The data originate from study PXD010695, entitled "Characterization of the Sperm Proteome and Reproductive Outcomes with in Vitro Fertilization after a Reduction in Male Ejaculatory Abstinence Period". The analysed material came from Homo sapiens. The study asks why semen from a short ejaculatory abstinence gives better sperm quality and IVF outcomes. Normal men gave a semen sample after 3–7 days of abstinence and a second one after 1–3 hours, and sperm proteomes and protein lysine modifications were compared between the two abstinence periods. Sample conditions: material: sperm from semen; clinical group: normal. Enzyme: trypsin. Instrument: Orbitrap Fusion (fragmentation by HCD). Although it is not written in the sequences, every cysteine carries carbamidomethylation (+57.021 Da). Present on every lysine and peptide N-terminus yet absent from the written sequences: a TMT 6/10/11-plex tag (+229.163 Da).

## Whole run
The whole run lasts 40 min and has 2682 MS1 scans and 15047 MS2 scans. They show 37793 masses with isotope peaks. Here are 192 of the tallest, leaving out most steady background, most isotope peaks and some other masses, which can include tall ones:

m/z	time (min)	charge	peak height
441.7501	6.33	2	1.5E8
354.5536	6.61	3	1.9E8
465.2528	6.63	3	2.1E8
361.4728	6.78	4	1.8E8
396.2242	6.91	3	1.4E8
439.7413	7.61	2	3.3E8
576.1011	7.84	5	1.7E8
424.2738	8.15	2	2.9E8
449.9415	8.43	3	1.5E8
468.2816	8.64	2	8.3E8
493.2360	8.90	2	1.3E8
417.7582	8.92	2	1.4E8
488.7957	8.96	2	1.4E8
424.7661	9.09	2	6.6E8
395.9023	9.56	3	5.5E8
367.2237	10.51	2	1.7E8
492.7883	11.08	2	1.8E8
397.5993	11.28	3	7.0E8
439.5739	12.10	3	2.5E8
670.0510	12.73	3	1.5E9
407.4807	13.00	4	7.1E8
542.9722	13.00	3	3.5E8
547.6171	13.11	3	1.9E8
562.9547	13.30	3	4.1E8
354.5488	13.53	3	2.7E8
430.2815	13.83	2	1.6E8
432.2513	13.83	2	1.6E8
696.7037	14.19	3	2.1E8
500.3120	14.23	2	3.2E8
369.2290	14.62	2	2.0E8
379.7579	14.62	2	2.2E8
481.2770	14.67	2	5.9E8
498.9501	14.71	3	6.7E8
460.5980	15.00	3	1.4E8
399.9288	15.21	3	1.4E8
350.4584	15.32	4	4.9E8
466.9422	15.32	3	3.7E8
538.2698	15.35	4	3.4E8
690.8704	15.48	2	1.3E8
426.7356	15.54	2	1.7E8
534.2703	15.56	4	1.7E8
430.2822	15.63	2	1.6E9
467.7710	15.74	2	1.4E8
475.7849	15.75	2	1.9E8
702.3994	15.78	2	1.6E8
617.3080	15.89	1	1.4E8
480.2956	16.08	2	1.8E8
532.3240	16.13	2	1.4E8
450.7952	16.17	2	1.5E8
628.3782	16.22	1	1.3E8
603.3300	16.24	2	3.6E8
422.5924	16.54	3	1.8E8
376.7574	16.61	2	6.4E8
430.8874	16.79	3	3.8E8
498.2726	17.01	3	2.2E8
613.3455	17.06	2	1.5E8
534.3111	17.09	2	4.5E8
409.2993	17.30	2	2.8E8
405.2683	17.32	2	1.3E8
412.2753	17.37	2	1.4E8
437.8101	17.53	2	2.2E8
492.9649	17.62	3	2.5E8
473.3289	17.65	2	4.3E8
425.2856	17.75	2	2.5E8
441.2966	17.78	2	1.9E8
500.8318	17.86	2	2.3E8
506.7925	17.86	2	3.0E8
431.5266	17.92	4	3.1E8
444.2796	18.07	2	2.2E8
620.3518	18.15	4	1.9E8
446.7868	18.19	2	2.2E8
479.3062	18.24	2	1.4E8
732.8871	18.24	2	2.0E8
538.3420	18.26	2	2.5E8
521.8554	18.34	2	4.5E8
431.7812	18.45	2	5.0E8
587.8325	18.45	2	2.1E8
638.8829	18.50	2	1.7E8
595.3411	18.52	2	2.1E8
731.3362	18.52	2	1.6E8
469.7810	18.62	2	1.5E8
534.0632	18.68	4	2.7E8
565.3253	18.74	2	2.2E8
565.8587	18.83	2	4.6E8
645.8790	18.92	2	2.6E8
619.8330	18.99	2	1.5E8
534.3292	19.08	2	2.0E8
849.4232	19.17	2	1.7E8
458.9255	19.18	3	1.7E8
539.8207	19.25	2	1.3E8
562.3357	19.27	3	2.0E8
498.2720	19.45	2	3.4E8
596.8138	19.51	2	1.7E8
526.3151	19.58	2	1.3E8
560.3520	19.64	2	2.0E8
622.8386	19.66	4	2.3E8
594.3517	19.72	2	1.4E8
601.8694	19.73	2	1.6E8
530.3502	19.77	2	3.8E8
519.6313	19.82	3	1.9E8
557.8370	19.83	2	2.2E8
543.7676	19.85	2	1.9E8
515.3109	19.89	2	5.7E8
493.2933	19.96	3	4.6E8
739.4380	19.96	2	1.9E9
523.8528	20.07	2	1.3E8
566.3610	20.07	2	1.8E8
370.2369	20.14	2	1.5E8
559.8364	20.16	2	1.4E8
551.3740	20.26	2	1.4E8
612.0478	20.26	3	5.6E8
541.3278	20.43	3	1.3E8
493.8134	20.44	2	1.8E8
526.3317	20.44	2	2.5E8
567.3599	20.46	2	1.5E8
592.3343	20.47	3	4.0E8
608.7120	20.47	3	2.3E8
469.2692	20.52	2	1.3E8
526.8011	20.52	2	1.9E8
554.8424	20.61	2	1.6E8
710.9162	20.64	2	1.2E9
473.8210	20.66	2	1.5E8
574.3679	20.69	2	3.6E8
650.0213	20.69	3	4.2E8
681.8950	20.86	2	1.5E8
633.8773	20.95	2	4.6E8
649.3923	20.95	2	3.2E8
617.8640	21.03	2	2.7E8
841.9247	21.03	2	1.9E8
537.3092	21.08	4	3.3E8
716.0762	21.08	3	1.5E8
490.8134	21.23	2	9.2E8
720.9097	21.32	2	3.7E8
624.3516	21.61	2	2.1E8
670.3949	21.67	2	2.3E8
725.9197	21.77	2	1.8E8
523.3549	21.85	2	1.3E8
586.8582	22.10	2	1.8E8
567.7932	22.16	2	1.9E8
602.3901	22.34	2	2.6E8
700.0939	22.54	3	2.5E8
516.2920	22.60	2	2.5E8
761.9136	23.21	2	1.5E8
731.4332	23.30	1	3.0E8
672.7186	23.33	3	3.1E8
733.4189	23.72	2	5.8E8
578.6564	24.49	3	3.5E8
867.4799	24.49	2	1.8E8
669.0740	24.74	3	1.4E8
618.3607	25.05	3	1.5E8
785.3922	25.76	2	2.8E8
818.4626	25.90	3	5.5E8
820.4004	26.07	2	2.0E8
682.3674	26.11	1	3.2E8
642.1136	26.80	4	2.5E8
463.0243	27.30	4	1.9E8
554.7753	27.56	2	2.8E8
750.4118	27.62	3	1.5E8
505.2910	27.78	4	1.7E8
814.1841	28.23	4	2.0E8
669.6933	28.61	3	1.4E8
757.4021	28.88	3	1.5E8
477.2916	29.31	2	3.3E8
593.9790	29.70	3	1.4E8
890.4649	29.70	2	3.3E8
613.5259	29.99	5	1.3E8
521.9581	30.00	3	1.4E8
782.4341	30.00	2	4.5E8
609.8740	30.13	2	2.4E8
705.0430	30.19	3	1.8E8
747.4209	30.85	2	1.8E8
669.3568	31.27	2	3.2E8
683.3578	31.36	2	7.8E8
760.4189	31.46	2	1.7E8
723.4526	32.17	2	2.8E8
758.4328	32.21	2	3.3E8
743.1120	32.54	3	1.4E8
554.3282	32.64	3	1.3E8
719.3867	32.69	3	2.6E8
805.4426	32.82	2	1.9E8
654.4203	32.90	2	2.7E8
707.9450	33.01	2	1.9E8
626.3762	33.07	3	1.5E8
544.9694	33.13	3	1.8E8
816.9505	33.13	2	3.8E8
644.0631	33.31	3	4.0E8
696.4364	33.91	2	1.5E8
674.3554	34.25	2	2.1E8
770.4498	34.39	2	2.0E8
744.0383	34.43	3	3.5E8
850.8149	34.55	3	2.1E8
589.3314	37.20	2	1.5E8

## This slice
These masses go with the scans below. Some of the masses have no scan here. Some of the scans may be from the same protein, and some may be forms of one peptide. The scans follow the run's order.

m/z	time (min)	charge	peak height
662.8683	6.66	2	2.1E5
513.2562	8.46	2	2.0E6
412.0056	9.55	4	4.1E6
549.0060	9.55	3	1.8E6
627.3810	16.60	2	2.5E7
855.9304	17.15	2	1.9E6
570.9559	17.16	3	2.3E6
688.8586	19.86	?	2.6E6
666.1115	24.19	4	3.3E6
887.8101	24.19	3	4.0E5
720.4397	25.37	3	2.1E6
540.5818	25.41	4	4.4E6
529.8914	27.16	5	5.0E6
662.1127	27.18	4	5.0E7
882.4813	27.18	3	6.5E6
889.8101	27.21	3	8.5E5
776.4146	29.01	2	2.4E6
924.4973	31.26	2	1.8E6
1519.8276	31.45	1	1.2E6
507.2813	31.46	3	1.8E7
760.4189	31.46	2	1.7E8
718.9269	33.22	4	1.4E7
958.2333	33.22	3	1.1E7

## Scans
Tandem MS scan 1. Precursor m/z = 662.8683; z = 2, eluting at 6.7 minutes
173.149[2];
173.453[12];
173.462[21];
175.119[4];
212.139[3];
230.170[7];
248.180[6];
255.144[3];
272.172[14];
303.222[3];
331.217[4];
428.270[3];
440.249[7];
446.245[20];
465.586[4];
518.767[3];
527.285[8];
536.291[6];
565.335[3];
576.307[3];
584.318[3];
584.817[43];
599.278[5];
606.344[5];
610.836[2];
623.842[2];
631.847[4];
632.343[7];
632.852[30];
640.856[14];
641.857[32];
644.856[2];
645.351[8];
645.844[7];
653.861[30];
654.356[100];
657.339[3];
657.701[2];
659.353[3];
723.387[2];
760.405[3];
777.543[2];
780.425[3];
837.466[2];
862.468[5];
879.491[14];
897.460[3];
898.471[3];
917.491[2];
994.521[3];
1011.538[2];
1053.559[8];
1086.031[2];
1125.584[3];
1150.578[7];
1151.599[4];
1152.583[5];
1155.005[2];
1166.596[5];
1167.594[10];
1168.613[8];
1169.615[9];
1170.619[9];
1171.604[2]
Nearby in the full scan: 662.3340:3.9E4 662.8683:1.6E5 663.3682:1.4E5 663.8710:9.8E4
Peptide: TDVNTHRPR
Assignment confidence: high
Protein: Casein kinase II subunit alpha (CSNK2A1, P68400) (or a close relative)
What each peak is: 175.119 (y1); 230.170 (whole tag); 255.144 (y2-NH3); 272.172 (y2); 303.222 (a1); 331.217 (b1); 428.270 (y3); 440.249 (y7++); 446.245 (b2); 518.767 (b7-NH3++); 527.285 (b7++); 565.335 (y4); 653.861 (parent-H2O++); 654.356 (parent-NH3++); 659.353 (b4); 760.405 (b5); 780.425 (y6); 862.468 (y7-NH3); 879.491 (y7); 897.460 (b6); 994.521 (y8); 1053.559 (b7)

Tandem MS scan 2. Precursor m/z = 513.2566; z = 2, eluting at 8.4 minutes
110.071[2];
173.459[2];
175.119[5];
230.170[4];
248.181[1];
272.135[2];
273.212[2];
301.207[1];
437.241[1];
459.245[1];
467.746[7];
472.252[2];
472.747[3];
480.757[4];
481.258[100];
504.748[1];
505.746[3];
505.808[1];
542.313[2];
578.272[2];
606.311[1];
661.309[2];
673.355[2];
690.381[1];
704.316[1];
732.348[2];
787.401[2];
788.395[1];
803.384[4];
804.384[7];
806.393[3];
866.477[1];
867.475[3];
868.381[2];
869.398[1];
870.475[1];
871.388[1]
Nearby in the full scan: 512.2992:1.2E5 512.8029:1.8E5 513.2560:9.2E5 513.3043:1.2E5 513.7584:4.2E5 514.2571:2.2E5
Peptide: AM[+15.9949]GTMNR
Assignment confidence: fairly high
Protein: Charged multivesicular body protein 2a (CHMP2A, O43633)
What each peak is: 175.119 (y1); 230.170 (whole tag); 272.135 (y2-NH3); 273.212 (a1); 301.207 (b1); 481.258 (parent-CH4SO++); 504.748 (parent-NH3++); 542.313 (b4-CH4SO); 578.272 (y5); 606.311 (b4); 661.309 (y6-CH4SO); 673.355 (b5-CH4SO); 787.401 (b6-CH4SO)

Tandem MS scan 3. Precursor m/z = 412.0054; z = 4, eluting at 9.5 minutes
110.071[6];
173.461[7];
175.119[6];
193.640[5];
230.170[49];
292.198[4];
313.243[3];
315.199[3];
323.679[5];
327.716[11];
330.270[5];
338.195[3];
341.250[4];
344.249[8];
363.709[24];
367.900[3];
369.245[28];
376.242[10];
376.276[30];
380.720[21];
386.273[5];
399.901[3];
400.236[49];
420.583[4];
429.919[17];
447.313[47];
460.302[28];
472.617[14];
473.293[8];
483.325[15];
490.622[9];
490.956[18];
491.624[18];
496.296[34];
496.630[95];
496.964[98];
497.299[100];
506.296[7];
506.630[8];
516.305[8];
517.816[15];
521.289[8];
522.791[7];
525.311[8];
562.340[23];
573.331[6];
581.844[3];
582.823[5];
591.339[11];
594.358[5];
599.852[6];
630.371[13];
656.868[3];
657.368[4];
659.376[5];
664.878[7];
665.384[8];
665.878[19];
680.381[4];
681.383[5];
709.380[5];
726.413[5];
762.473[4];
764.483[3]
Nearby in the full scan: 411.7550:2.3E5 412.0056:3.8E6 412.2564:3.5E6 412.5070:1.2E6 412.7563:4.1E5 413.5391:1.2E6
Peptide: RPQDKDAK
Assignment confidence: high
Protein: Lon protease homolog, mitochondrial (LONP1, P36776)
What each peak is: 193.640 (b1++); 230.170 (whole tag); 363.709 (b4++); 376.276 (y1); 386.273 (b1); 400.236 (b6+++); 420.583 (y7+++); 447.313 (y2); 460.302 (y4++); 483.325 (b2); 517.816 (y5++); 562.340 (y3); 573.331 (y6-NH3++); 581.844 (y6++); 591.339 (b6-NH3++); 594.358 (b3-NH3); 599.852 (b6++); 630.371 (y7++); 709.380 (b4-NH3); 726.413 (b4)

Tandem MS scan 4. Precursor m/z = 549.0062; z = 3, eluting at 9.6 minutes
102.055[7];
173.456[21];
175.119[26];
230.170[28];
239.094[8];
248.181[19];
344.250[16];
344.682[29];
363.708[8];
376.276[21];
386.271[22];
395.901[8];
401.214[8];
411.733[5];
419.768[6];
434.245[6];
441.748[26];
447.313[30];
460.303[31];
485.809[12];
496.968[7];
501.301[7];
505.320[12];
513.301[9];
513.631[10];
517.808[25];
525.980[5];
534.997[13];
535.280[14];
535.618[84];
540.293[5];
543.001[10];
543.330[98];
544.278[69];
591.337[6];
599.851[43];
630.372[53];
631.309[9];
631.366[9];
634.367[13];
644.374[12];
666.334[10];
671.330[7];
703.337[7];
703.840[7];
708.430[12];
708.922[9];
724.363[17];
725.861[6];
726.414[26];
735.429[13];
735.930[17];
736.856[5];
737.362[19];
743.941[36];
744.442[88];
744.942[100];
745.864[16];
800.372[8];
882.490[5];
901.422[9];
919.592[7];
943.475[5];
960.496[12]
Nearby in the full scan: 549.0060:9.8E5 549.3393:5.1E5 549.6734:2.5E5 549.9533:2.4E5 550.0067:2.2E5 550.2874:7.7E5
The same neutral mass as scan 3, in a different charge state and at about the same time. The peaks in common include that scan's b1, b4, b4++, b6++, y1, y2, y4++ and y7++.
Peptide: RPQDKDAK
Assignment confidence: fairly high
Protein: Lon protease homolog, mitochondrial (LONP1, P36776)
What each peak is: 230.170 (whole tag); 363.708 (b4++); 376.276 (y1); 386.271 (b1); 447.313 (y2); 460.303 (y4++); 543.001 (parent-H2O+++); 543.330 (parent-NH3+++); 591.337 (b6-NH3++); 599.851 (b6++); 630.372 (y7++); 726.414 (b4); 919.592 (y4)

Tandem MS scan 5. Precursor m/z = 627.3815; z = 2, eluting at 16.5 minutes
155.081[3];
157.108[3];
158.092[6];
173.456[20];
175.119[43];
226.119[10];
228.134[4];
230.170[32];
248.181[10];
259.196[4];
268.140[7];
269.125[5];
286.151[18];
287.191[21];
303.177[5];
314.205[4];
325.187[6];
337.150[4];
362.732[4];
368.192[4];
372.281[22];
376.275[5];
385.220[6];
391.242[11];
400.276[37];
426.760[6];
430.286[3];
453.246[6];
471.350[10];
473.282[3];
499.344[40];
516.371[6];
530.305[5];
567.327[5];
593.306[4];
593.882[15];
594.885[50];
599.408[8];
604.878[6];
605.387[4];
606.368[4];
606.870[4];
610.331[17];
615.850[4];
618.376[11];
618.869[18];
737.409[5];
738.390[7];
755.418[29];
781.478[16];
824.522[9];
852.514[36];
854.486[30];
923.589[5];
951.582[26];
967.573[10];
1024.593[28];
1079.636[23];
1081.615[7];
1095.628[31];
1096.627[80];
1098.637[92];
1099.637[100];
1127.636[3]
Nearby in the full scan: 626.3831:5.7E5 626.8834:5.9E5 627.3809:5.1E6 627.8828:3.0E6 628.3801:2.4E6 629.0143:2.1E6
Peptide: GLVQPGAVQR
Assignment confidence: high
Protein: Glutamine-rich protein 2 (QRICH2, Q9H0J4)
What each peak is: 155.081 (int PG); 157.108 (y1-H2O); 158.092 (y1-NH3); 175.119 (y1); 226.119 (int QP); 228.134 (int VQ); 230.170 (whole tag); 259.196 (a1); 286.151 (y2-NH3); 287.191 (b1); 303.177 (y2); 325.187 (int VQP); 372.281 (a2); 385.220 (y3-NH3); 400.276 (b2); 453.246 (int PGAVQ); 471.350 (a3); 473.282 (y4); 499.344 (b3); 530.305 (y5); 610.331 (y6-NH3); 618.376 (parent-H2O++); 618.869 (parent-NH3++); 738.390 (y7-NH3); 755.418 (y7); 781.478 (b6); 824.522 (a7); 852.514 (b7); 854.486 (y8); 923.589 (a8); 951.582 (b8); 967.573 (y9); 1079.636 (b9)

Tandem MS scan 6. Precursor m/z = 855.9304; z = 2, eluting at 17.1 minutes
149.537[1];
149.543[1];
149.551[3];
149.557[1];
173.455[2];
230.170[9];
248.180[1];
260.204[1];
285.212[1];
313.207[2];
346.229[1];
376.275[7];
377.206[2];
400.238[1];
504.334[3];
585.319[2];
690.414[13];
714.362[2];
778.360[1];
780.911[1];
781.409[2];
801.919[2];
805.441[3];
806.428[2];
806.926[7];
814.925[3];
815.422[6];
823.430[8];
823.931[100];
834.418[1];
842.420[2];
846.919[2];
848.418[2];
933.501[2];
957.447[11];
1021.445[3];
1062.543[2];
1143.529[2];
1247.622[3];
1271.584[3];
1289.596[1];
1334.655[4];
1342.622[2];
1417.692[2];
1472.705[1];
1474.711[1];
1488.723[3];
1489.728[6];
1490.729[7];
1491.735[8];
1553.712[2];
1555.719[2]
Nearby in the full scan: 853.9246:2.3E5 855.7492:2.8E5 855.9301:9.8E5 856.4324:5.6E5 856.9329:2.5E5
Peptide: M[+15.9949]SGQEQDWQK
Assignment confidence: high
Protein: Glutamine-rich protein 2 (QRICH2, Q9H0J4)
What each peak is: 230.170 (whole tag); 376.275 (y1); 377.206 (b1); 400.238 (b2-CH4SO); 504.334 (y2); 585.319 (b4-CH4SO); 690.414 (y3); 714.362 (b5-CH4SO); 778.360 (b5); 805.441 (y4); 823.931 (parent-CH4SO++); 842.420 (b6-CH4SO); 846.919 (parent-H2O++); 933.501 (y5); 957.447 (b7-CH4SO); 1021.445 (b7); 1062.543 (y6); 1143.529 (b8-CH4SO); 1247.622 (y8); 1271.584 (b9-CH4SO); 1334.655 (y9)

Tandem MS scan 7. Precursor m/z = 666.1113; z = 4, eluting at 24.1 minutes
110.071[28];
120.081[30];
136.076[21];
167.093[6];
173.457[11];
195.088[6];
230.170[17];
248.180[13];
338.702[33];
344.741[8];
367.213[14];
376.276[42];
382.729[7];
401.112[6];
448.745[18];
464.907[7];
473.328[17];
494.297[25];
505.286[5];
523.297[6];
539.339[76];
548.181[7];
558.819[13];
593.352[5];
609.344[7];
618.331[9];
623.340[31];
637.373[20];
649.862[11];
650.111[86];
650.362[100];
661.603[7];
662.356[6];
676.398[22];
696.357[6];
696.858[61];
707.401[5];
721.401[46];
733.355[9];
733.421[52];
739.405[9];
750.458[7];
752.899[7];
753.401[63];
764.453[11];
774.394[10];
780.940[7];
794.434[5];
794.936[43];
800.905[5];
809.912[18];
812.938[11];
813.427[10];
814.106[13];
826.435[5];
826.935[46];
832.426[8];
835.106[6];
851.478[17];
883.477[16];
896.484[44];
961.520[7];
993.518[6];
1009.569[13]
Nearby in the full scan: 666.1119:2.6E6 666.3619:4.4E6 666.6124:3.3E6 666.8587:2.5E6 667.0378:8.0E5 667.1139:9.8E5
Peptide: TKPSDEEM[+15.9949]LFIYGHYK
Assignment confidence: high
Protein: Acyl-CoA-binding protein (DBI, P07108)
What each peak is: 110.071 (H immonium); 120.081 (F immonium); 136.076 (Y immonium); 167.093 (int GH-CO); 195.088 (int GH); 230.170 (whole tag); 338.702 (y3++); 344.741 (b2++); 367.213 (y4++); 376.276 (y1); 448.745 (y5++); 494.297 (b5++); 505.286 (y6++); 539.339 (y2); 558.819 (b6++); 623.340 (b7++); 650.111 (parent-CH4SO++++); 650.362 (parent-CH4SO++++ iso1); 661.603 (parent-H2O++++); 676.398 (y3); 696.858 (b8++); 733.421 (y4); 753.401 (b9++); 826.935 (b10++); 883.477 (b11++); 896.484 (y5); 993.518 (b13++); 1009.569 (y6)

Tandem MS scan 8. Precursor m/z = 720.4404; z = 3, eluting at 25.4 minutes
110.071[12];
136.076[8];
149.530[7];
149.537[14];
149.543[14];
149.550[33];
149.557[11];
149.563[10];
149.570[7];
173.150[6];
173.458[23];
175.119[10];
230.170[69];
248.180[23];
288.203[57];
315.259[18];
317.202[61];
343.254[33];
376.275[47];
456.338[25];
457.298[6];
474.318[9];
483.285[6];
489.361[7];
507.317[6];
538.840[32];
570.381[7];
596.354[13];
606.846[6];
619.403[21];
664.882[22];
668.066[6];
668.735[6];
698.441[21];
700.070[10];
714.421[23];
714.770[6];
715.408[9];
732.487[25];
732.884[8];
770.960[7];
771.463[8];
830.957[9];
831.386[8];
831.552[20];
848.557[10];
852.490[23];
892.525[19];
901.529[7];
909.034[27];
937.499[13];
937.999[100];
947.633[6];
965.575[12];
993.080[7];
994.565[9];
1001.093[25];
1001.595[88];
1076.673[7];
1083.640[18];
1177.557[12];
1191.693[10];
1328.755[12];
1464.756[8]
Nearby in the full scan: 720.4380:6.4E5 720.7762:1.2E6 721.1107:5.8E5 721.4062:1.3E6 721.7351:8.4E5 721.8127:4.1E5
Peptide: IIYIVHDEVKDK
Assignment confidence: high
Protein: Proteasome subunit alpha type-3 (PSMA3, P25788)
What each peak is: 110.071 (H immonium); 136.076 (Y immonium); 230.170 (whole tag); 315.259 (a1); 343.254 (b1); 376.275 (y1); 456.338 (b2); 474.318 (y4++); 538.840 (y5++); 596.354 (y6++); 606.846 (b8++); 619.403 (b3); 664.882 (y7++); 714.421 (y8++); 714.770 (parent-NH3+++); 732.487 (b4); 770.960 (y9++); 771.463 (y9++ iso1); 831.552 (b5); 848.557 (y3); 852.490 (y10++); 892.525 (b11++); 909.034 (y11++); 947.633 (y4); 1076.673 (y5); 1083.640 (b7); 1191.693 (y6); 1328.755 (y7)

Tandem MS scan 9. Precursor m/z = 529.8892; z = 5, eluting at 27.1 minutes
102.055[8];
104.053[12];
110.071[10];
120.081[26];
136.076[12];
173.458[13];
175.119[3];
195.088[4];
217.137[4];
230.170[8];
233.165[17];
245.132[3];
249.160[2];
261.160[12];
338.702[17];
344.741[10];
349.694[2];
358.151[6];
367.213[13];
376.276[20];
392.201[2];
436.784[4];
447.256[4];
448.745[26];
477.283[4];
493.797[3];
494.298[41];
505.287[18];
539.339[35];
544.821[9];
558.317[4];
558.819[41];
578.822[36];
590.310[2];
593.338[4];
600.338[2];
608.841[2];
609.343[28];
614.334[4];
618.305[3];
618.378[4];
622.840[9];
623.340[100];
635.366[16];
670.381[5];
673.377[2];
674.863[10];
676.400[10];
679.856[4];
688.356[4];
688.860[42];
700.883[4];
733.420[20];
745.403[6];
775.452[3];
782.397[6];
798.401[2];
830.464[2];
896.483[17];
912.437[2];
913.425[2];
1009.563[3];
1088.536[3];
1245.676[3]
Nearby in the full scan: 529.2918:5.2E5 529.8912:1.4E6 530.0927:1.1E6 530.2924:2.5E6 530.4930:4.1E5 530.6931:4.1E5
Against scan 7, this peptide measures about 16.01 Da lighter. The peaks in common include scan 7's y3, y3++, y4, y4++, y5, y5++, y6 and y6++. Moved by the same mass, divided by the ion's charge: scan 7's b8++ to 688.860, b9++ to 745.403.
Peptide: TKPSDEEMLFIYGHYK
Assignment confidence: high
Protein: Acyl-CoA-binding protein (DBI, P07108)
What each peak is: 102.055 (E immonium); 104.053 (M immonium); 110.071 (H immonium); 120.081 (F immonium); 136.076 (Y immonium); 195.088 (int GH); 217.137 (int ML-CO); 230.170 (whole tag); 233.165 (int LF-CO); 245.132 (int ML); 261.160 (int LF); 338.702 (y3++); 344.741 (b2++); 358.151 (int YGH); 367.213 (y4++); 376.276 (y1); 392.201 (int MLF); 436.784 (b4++); 448.745 (y5++); 494.298 (b5++); 505.287 (y6++); 539.339 (y2); 558.819 (b6++); 578.822 (y7++); 614.334 (b7-H2O++); 623.340 (b7++); 635.366 (y8++); 676.400 (y3); 679.856 (b8-H2O++); 688.860 (b8++); 700.883 (y9++); 733.420 (y4); 745.403 (b9++); 896.483 (y5); 1009.563 (y6); 1245.676 (b7)

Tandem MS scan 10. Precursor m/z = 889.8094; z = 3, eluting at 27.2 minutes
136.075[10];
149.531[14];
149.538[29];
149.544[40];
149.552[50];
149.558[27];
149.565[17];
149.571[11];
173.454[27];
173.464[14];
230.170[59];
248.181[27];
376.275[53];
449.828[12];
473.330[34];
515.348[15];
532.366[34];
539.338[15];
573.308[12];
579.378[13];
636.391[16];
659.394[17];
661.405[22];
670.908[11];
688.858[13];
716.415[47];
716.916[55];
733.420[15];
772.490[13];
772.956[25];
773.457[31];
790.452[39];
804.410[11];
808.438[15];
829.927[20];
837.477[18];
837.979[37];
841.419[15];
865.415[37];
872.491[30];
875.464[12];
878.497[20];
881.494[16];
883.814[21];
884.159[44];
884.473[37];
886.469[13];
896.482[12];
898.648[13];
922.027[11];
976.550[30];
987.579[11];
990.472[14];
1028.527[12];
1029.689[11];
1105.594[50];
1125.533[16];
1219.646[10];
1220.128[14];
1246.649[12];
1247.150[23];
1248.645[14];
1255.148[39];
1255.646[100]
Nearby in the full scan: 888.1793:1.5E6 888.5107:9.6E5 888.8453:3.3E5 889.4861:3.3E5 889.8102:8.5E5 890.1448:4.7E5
Peptide: unidentified

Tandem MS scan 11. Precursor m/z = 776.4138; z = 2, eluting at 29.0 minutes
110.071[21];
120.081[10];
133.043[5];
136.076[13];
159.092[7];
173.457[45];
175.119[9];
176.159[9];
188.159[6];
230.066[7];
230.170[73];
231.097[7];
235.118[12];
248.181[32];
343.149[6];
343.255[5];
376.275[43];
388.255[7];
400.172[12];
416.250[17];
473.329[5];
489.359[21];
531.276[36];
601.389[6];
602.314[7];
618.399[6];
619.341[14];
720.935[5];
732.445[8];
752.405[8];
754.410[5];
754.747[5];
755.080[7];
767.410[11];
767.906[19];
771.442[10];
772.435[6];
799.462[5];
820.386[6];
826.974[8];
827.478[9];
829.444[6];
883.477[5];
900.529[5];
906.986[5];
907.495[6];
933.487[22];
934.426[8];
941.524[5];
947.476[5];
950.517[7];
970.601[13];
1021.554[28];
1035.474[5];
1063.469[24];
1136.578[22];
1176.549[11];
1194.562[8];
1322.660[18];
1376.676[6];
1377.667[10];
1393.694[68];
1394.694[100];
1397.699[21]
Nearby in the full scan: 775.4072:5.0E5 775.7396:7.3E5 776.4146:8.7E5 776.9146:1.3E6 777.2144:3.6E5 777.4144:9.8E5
Peptide: WDAW[+31.9898]NELK
Assignment confidence: fairly high
Protein: Acyl-CoA-binding protein (DBI, P07108)
What each peak is: 159.092 (W immonium); 230.170 (whole tag); 376.275 (y1); 388.255 (a1); 416.250 (b1); 489.359 (y2); 531.276 (b2); 602.314 (b3); 618.399 (y3); 732.445 (y4); 767.410 (parent-H2O++); 767.906 (parent-NH3++); 820.386 (b4); 933.487 (y5-NH3); 934.426 (b5); 950.517 (y5); 1021.554 (y6); 1035.474 (a6); 1063.469 (b6); 1136.578 (y7); 1176.549 (b7)

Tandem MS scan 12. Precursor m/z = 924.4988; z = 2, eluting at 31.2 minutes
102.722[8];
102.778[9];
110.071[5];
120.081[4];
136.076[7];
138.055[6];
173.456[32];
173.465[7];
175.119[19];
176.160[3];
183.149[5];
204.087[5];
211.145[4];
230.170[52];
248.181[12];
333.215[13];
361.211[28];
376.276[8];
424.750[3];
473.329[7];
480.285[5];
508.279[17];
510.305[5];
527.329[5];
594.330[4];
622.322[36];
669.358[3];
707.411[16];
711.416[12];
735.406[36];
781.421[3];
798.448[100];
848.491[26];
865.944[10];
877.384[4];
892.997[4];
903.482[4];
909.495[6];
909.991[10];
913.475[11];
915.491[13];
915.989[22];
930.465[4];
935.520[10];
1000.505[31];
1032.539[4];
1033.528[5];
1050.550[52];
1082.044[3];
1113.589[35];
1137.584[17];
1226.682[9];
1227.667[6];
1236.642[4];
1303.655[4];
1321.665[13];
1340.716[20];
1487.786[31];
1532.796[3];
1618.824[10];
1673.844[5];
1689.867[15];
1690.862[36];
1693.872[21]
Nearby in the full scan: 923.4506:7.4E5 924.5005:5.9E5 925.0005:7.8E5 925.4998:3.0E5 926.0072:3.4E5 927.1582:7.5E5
Peptide: MFNIISDSPSPIAAR
Assignment confidence: high
Protein: Ras GTPase-activating protein 1 (RASA1, P20936)
What each peak is: 120.081 (F immonium); 175.119 (y1); 183.149 (int PI-CO); 211.145 (int PI); 230.170 (whole tag); 333.215 (a1); 361.211 (b1); 480.285 (a2); 508.279 (b2); 510.305 (y5-NH3); 527.329 (y5); 594.330 (a3); 622.322 (b3); 707.411 (a4); 711.416 (y7); 735.406 (b4); 781.421 (y8-NH3); 798.448 (y8); 848.491 (b5); 913.475 (y9); 915.491 (parent-H2O++); 915.989 (parent-NH3++); 935.520 (b6); 1000.505 (y10); 1032.539 (b7-H2O); 1033.528 (b7-NH3); 1050.550 (b7); 1113.589 (y11); 1137.584 (b8); 1226.682 (y12); 1303.655 (b10-H2O); 1321.665 (b10); 1340.716 (y13); 1487.786 (y14)

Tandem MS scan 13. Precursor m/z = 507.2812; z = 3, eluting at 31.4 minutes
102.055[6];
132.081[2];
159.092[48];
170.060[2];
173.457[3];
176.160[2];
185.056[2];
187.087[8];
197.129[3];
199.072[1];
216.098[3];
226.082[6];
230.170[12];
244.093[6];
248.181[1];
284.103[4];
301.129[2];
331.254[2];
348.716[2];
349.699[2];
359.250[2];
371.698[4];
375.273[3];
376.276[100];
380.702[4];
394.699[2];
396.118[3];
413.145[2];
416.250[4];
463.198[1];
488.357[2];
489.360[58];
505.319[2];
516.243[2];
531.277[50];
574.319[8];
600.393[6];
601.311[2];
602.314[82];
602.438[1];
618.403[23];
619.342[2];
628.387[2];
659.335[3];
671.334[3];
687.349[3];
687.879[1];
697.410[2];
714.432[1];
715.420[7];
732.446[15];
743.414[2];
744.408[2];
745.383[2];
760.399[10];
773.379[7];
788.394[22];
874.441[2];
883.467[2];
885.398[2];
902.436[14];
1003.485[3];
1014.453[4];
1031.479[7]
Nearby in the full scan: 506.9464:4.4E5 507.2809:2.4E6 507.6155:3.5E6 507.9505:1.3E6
Relative to scan 11, this peptide measures about 31.99 Da lighter. The peaks in common include that scan's b1, b2, b3, y1, y2, y3 and y4. Shifted by that mass: scan 11's b4 to 788.394, b5 to 902.436, b6 to 1031.479.
Peptide: WDAWNELK
Assignment confidence: high
Protein: Acyl-CoA-binding protein (DBI, P07108)
What each peak is: 102.055 (E immonium); 159.092 (W immonium); 216.098 (int NE-CO); 226.082 (int NE-H2O); 230.170 (whole tag); 244.093 (int NE); 301.129 (int WN); 359.250 (y1-NH3); 376.276 (y1); 416.250 (b1); 489.360 (y2); 531.277 (b2); 574.319 (a3); 600.393 (y3-H2O); 602.314 (b3); 618.403 (y3); 714.432 (y4-H2O); 715.420 (y4-NH3); 732.446 (y4); 760.399 (a4); 788.394 (b4); 874.441 (a5); 902.436 (b5); 1003.485 (a6); 1014.453 (b6-NH3); 1031.479 (b6)

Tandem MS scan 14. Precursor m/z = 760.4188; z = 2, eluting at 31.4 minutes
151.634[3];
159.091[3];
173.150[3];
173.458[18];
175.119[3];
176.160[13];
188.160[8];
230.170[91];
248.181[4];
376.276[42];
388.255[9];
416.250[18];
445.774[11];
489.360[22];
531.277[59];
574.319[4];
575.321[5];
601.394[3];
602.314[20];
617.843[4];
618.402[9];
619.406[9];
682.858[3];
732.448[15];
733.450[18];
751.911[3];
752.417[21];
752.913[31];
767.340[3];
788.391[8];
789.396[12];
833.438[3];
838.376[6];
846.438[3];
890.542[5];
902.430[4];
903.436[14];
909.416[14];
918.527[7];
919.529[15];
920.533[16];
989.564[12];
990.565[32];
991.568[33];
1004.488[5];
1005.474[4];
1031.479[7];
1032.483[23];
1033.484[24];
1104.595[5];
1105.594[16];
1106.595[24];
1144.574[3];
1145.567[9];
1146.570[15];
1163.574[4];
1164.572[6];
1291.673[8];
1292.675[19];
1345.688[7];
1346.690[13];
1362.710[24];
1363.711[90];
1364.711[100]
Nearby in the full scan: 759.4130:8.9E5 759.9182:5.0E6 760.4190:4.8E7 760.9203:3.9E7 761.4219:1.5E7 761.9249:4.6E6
Same neutral mass as scan 13, at another charge and at about the same time. Shared peaks include that scan's b3, b4, b5, b6, y1, y2, y3 and y4.
Peptide: WDAWNELK
Assignment confidence: high
Protein: Acyl-CoA-binding protein (DBI, P07108)
What each peak is: 159.091 (W immonium); 230.170 (whole tag); 376.276 (y1); 388.255 (a1); 416.250 (b1); 489.360 (y2); 531.277 (b2); 574.319 (a3); 602.314 (b3); 618.402 (y3); 732.448 (y4); 751.911 (parent-NH3++); 788.391 (b4); 902.430 (b5); 918.527 (y5); 989.564 (y6); 1031.479 (b6); 1104.595 (y7)

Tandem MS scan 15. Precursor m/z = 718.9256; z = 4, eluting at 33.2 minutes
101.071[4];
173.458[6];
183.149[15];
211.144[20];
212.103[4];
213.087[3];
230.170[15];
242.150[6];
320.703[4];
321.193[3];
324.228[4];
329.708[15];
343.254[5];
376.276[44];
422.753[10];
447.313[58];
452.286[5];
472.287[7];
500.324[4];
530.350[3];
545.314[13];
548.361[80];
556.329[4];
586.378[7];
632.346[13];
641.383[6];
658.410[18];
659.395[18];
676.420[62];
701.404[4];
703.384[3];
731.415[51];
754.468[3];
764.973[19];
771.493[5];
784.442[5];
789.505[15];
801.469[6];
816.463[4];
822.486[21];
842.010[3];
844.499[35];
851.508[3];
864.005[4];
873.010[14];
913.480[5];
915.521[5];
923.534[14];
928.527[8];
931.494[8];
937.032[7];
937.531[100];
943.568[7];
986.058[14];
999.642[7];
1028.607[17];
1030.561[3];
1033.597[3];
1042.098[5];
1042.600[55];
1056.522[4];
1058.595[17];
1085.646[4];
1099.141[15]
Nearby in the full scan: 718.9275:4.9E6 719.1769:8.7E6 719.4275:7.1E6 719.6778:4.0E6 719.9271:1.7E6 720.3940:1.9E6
Peptide: ISDSVLVDIKDTEPLIQTAK
Assignment confidence: high
Protein: T-complex protein 1 subunit epsilon (CCT5, P48643)
What each peak is: 101.071 (Q immonium); 183.149 (int PL-CO); 211.144 (int PL); 230.170 (whole tag); 242.150 (int IQ); 324.228 (int PLI); 329.708 (y4-H2O++); 343.254 (b1); 376.276 (y1); 447.313 (y2); 452.286 (int PLIQ); 500.324 (y7++); 530.350 (y3-H2O); 545.314 (b3); 548.361 (y3); 556.329 (y8-NH3++); 586.378 (int DIK); 632.346 (b4); 658.410 (y4-H2O); 659.395 (y4-NH3); 676.420 (y4); 701.404 (int DIKD); 703.384 (int KDTE); 731.415 (b5); 764.973 (b10++); 771.493 (y5-H2O); 789.505 (y5); 822.486 (b11++); 844.499 (b6); 851.508 (y11++); 864.005 (b12-H2O++); 873.010 (b12++); 928.527 (b13-H2O++); 937.531 (b13++); 943.568 (b7); 986.058 (b14++); 999.642 (y7); 1033.597 (b15-H2O++); 1042.600 (b15++); 1058.595 (b8); 1099.141 (b16++)

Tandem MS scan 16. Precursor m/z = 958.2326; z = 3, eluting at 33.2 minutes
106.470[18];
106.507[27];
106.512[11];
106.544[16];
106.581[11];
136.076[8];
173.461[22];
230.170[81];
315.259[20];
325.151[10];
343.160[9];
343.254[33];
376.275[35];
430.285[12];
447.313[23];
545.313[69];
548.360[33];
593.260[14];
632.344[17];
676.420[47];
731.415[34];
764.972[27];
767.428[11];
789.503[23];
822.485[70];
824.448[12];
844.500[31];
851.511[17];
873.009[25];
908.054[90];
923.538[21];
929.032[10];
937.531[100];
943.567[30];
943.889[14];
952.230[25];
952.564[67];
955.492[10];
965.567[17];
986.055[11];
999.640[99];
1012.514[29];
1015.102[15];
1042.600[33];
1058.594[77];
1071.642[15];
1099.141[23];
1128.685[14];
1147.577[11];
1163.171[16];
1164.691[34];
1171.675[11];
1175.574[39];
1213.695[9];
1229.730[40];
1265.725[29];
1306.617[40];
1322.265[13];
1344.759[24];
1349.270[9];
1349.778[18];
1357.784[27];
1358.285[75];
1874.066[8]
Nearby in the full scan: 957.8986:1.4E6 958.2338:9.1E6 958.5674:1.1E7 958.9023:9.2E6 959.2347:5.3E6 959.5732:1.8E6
Same neutral mass as scan 15, in a different charge state and at about the same time. Shared peaks include that scan's b16++, y1, y2, y3, y4, y5, y7 and y11++.
Peptide: ISDSVLVDIKDTEPLIQTAK
Assignment confidence: high
Protein: T-complex protein 1 subunit epsilon (CCT5, P48643)
What each peak is: 230.170 (whole tag); 315.259 (a1); 343.254 (b1); 376.275 (y1); 430.285 (b2); 447.313 (y2); 545.313 (b3); 548.360 (y3); 632.344 (b4); 676.420 (y4); 731.415 (b5); 764.972 (b10++); 789.503 (y5); 822.485 (b11++); 844.500 (b6); 851.511 (y11++); 873.009 (b12++); 908.054 (y12++); 937.531 (b13++); 943.567 (b7); 952.230 (parent-H2O+++); 952.564 (parent-NH3+++); 965.567 (y13++); 986.055 (b14++); 999.640 (y7); 1015.102 (y14++); 1042.600 (b15++); 1058.594 (b8); 1071.642 (y15++); 1099.141 (b16++); 1128.685 (y8); 1163.171 (b17++); 1164.691 (y17++); 1171.675 (b9); 1213.695 (b18++); 1229.730 (y9); 1265.725 (y19++); 1344.759 (y10); 1874.066 (b13)

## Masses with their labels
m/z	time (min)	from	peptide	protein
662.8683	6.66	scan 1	TDVNTHRPR	CSNK2A1 (or a close relative)
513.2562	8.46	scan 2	AM[+15.9949]GTMNR	CHMP2A
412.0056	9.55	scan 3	RPQDKDAK	LONP1
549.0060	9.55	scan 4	RPQDKDAK	LONP1
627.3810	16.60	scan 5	GLVQPGAVQR	QRICH2
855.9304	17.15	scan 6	M[+15.9949]SGQEQDWQK	QRICH2
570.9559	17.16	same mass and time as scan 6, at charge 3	M[+15.9949]SGQEQDWQK	QRICH2
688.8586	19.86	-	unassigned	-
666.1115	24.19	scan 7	TKPSDEEM[+15.9949]LFIYGHYK	DBI
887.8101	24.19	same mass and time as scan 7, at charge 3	TKPSDEEM[+15.9949]LFIYGHYK	DBI
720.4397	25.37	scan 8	IIYIVHDEVKDK	PSMA3
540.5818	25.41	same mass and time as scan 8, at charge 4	IIYIVHDEVKDK	PSMA3
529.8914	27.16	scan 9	TKPSDEEMLFIYGHYK	DBI
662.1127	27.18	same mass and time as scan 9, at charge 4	TKPSDEEMLFIYGHYK	DBI
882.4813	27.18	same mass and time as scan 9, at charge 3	TKPSDEEMLFIYGHYK	DBI
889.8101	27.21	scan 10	unassigned	-
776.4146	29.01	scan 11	WDAW[+31.9898]NELK	DBI
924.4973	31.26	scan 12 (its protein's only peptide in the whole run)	MFNIISDSPSPIAAR	RASA1 (rests on one peptide)
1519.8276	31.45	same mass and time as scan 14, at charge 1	WDAWNELK	DBI
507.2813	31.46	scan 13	WDAWNELK	DBI
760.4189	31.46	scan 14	WDAWNELK	DBI
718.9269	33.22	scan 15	ISDSVLVDIKDTEPLIQTAK	CCT5
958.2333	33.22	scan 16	ISDSVLVDIKDTEPLIQTAK	CCT5

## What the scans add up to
- Scans 5 and 6: 2 peptides of Glutamine-rich protein 2 (QRICH2, Q9H0J4). These scans cover residues 634-643 and 1355-1364 of its 1663 residues.
- Scans 7, 9, 11, 13 and 14: 2 peptides of Acyl-CoA-binding protein (DBI, P07108). These scans cover residues 18-33 and 56-63 of its 87 residues.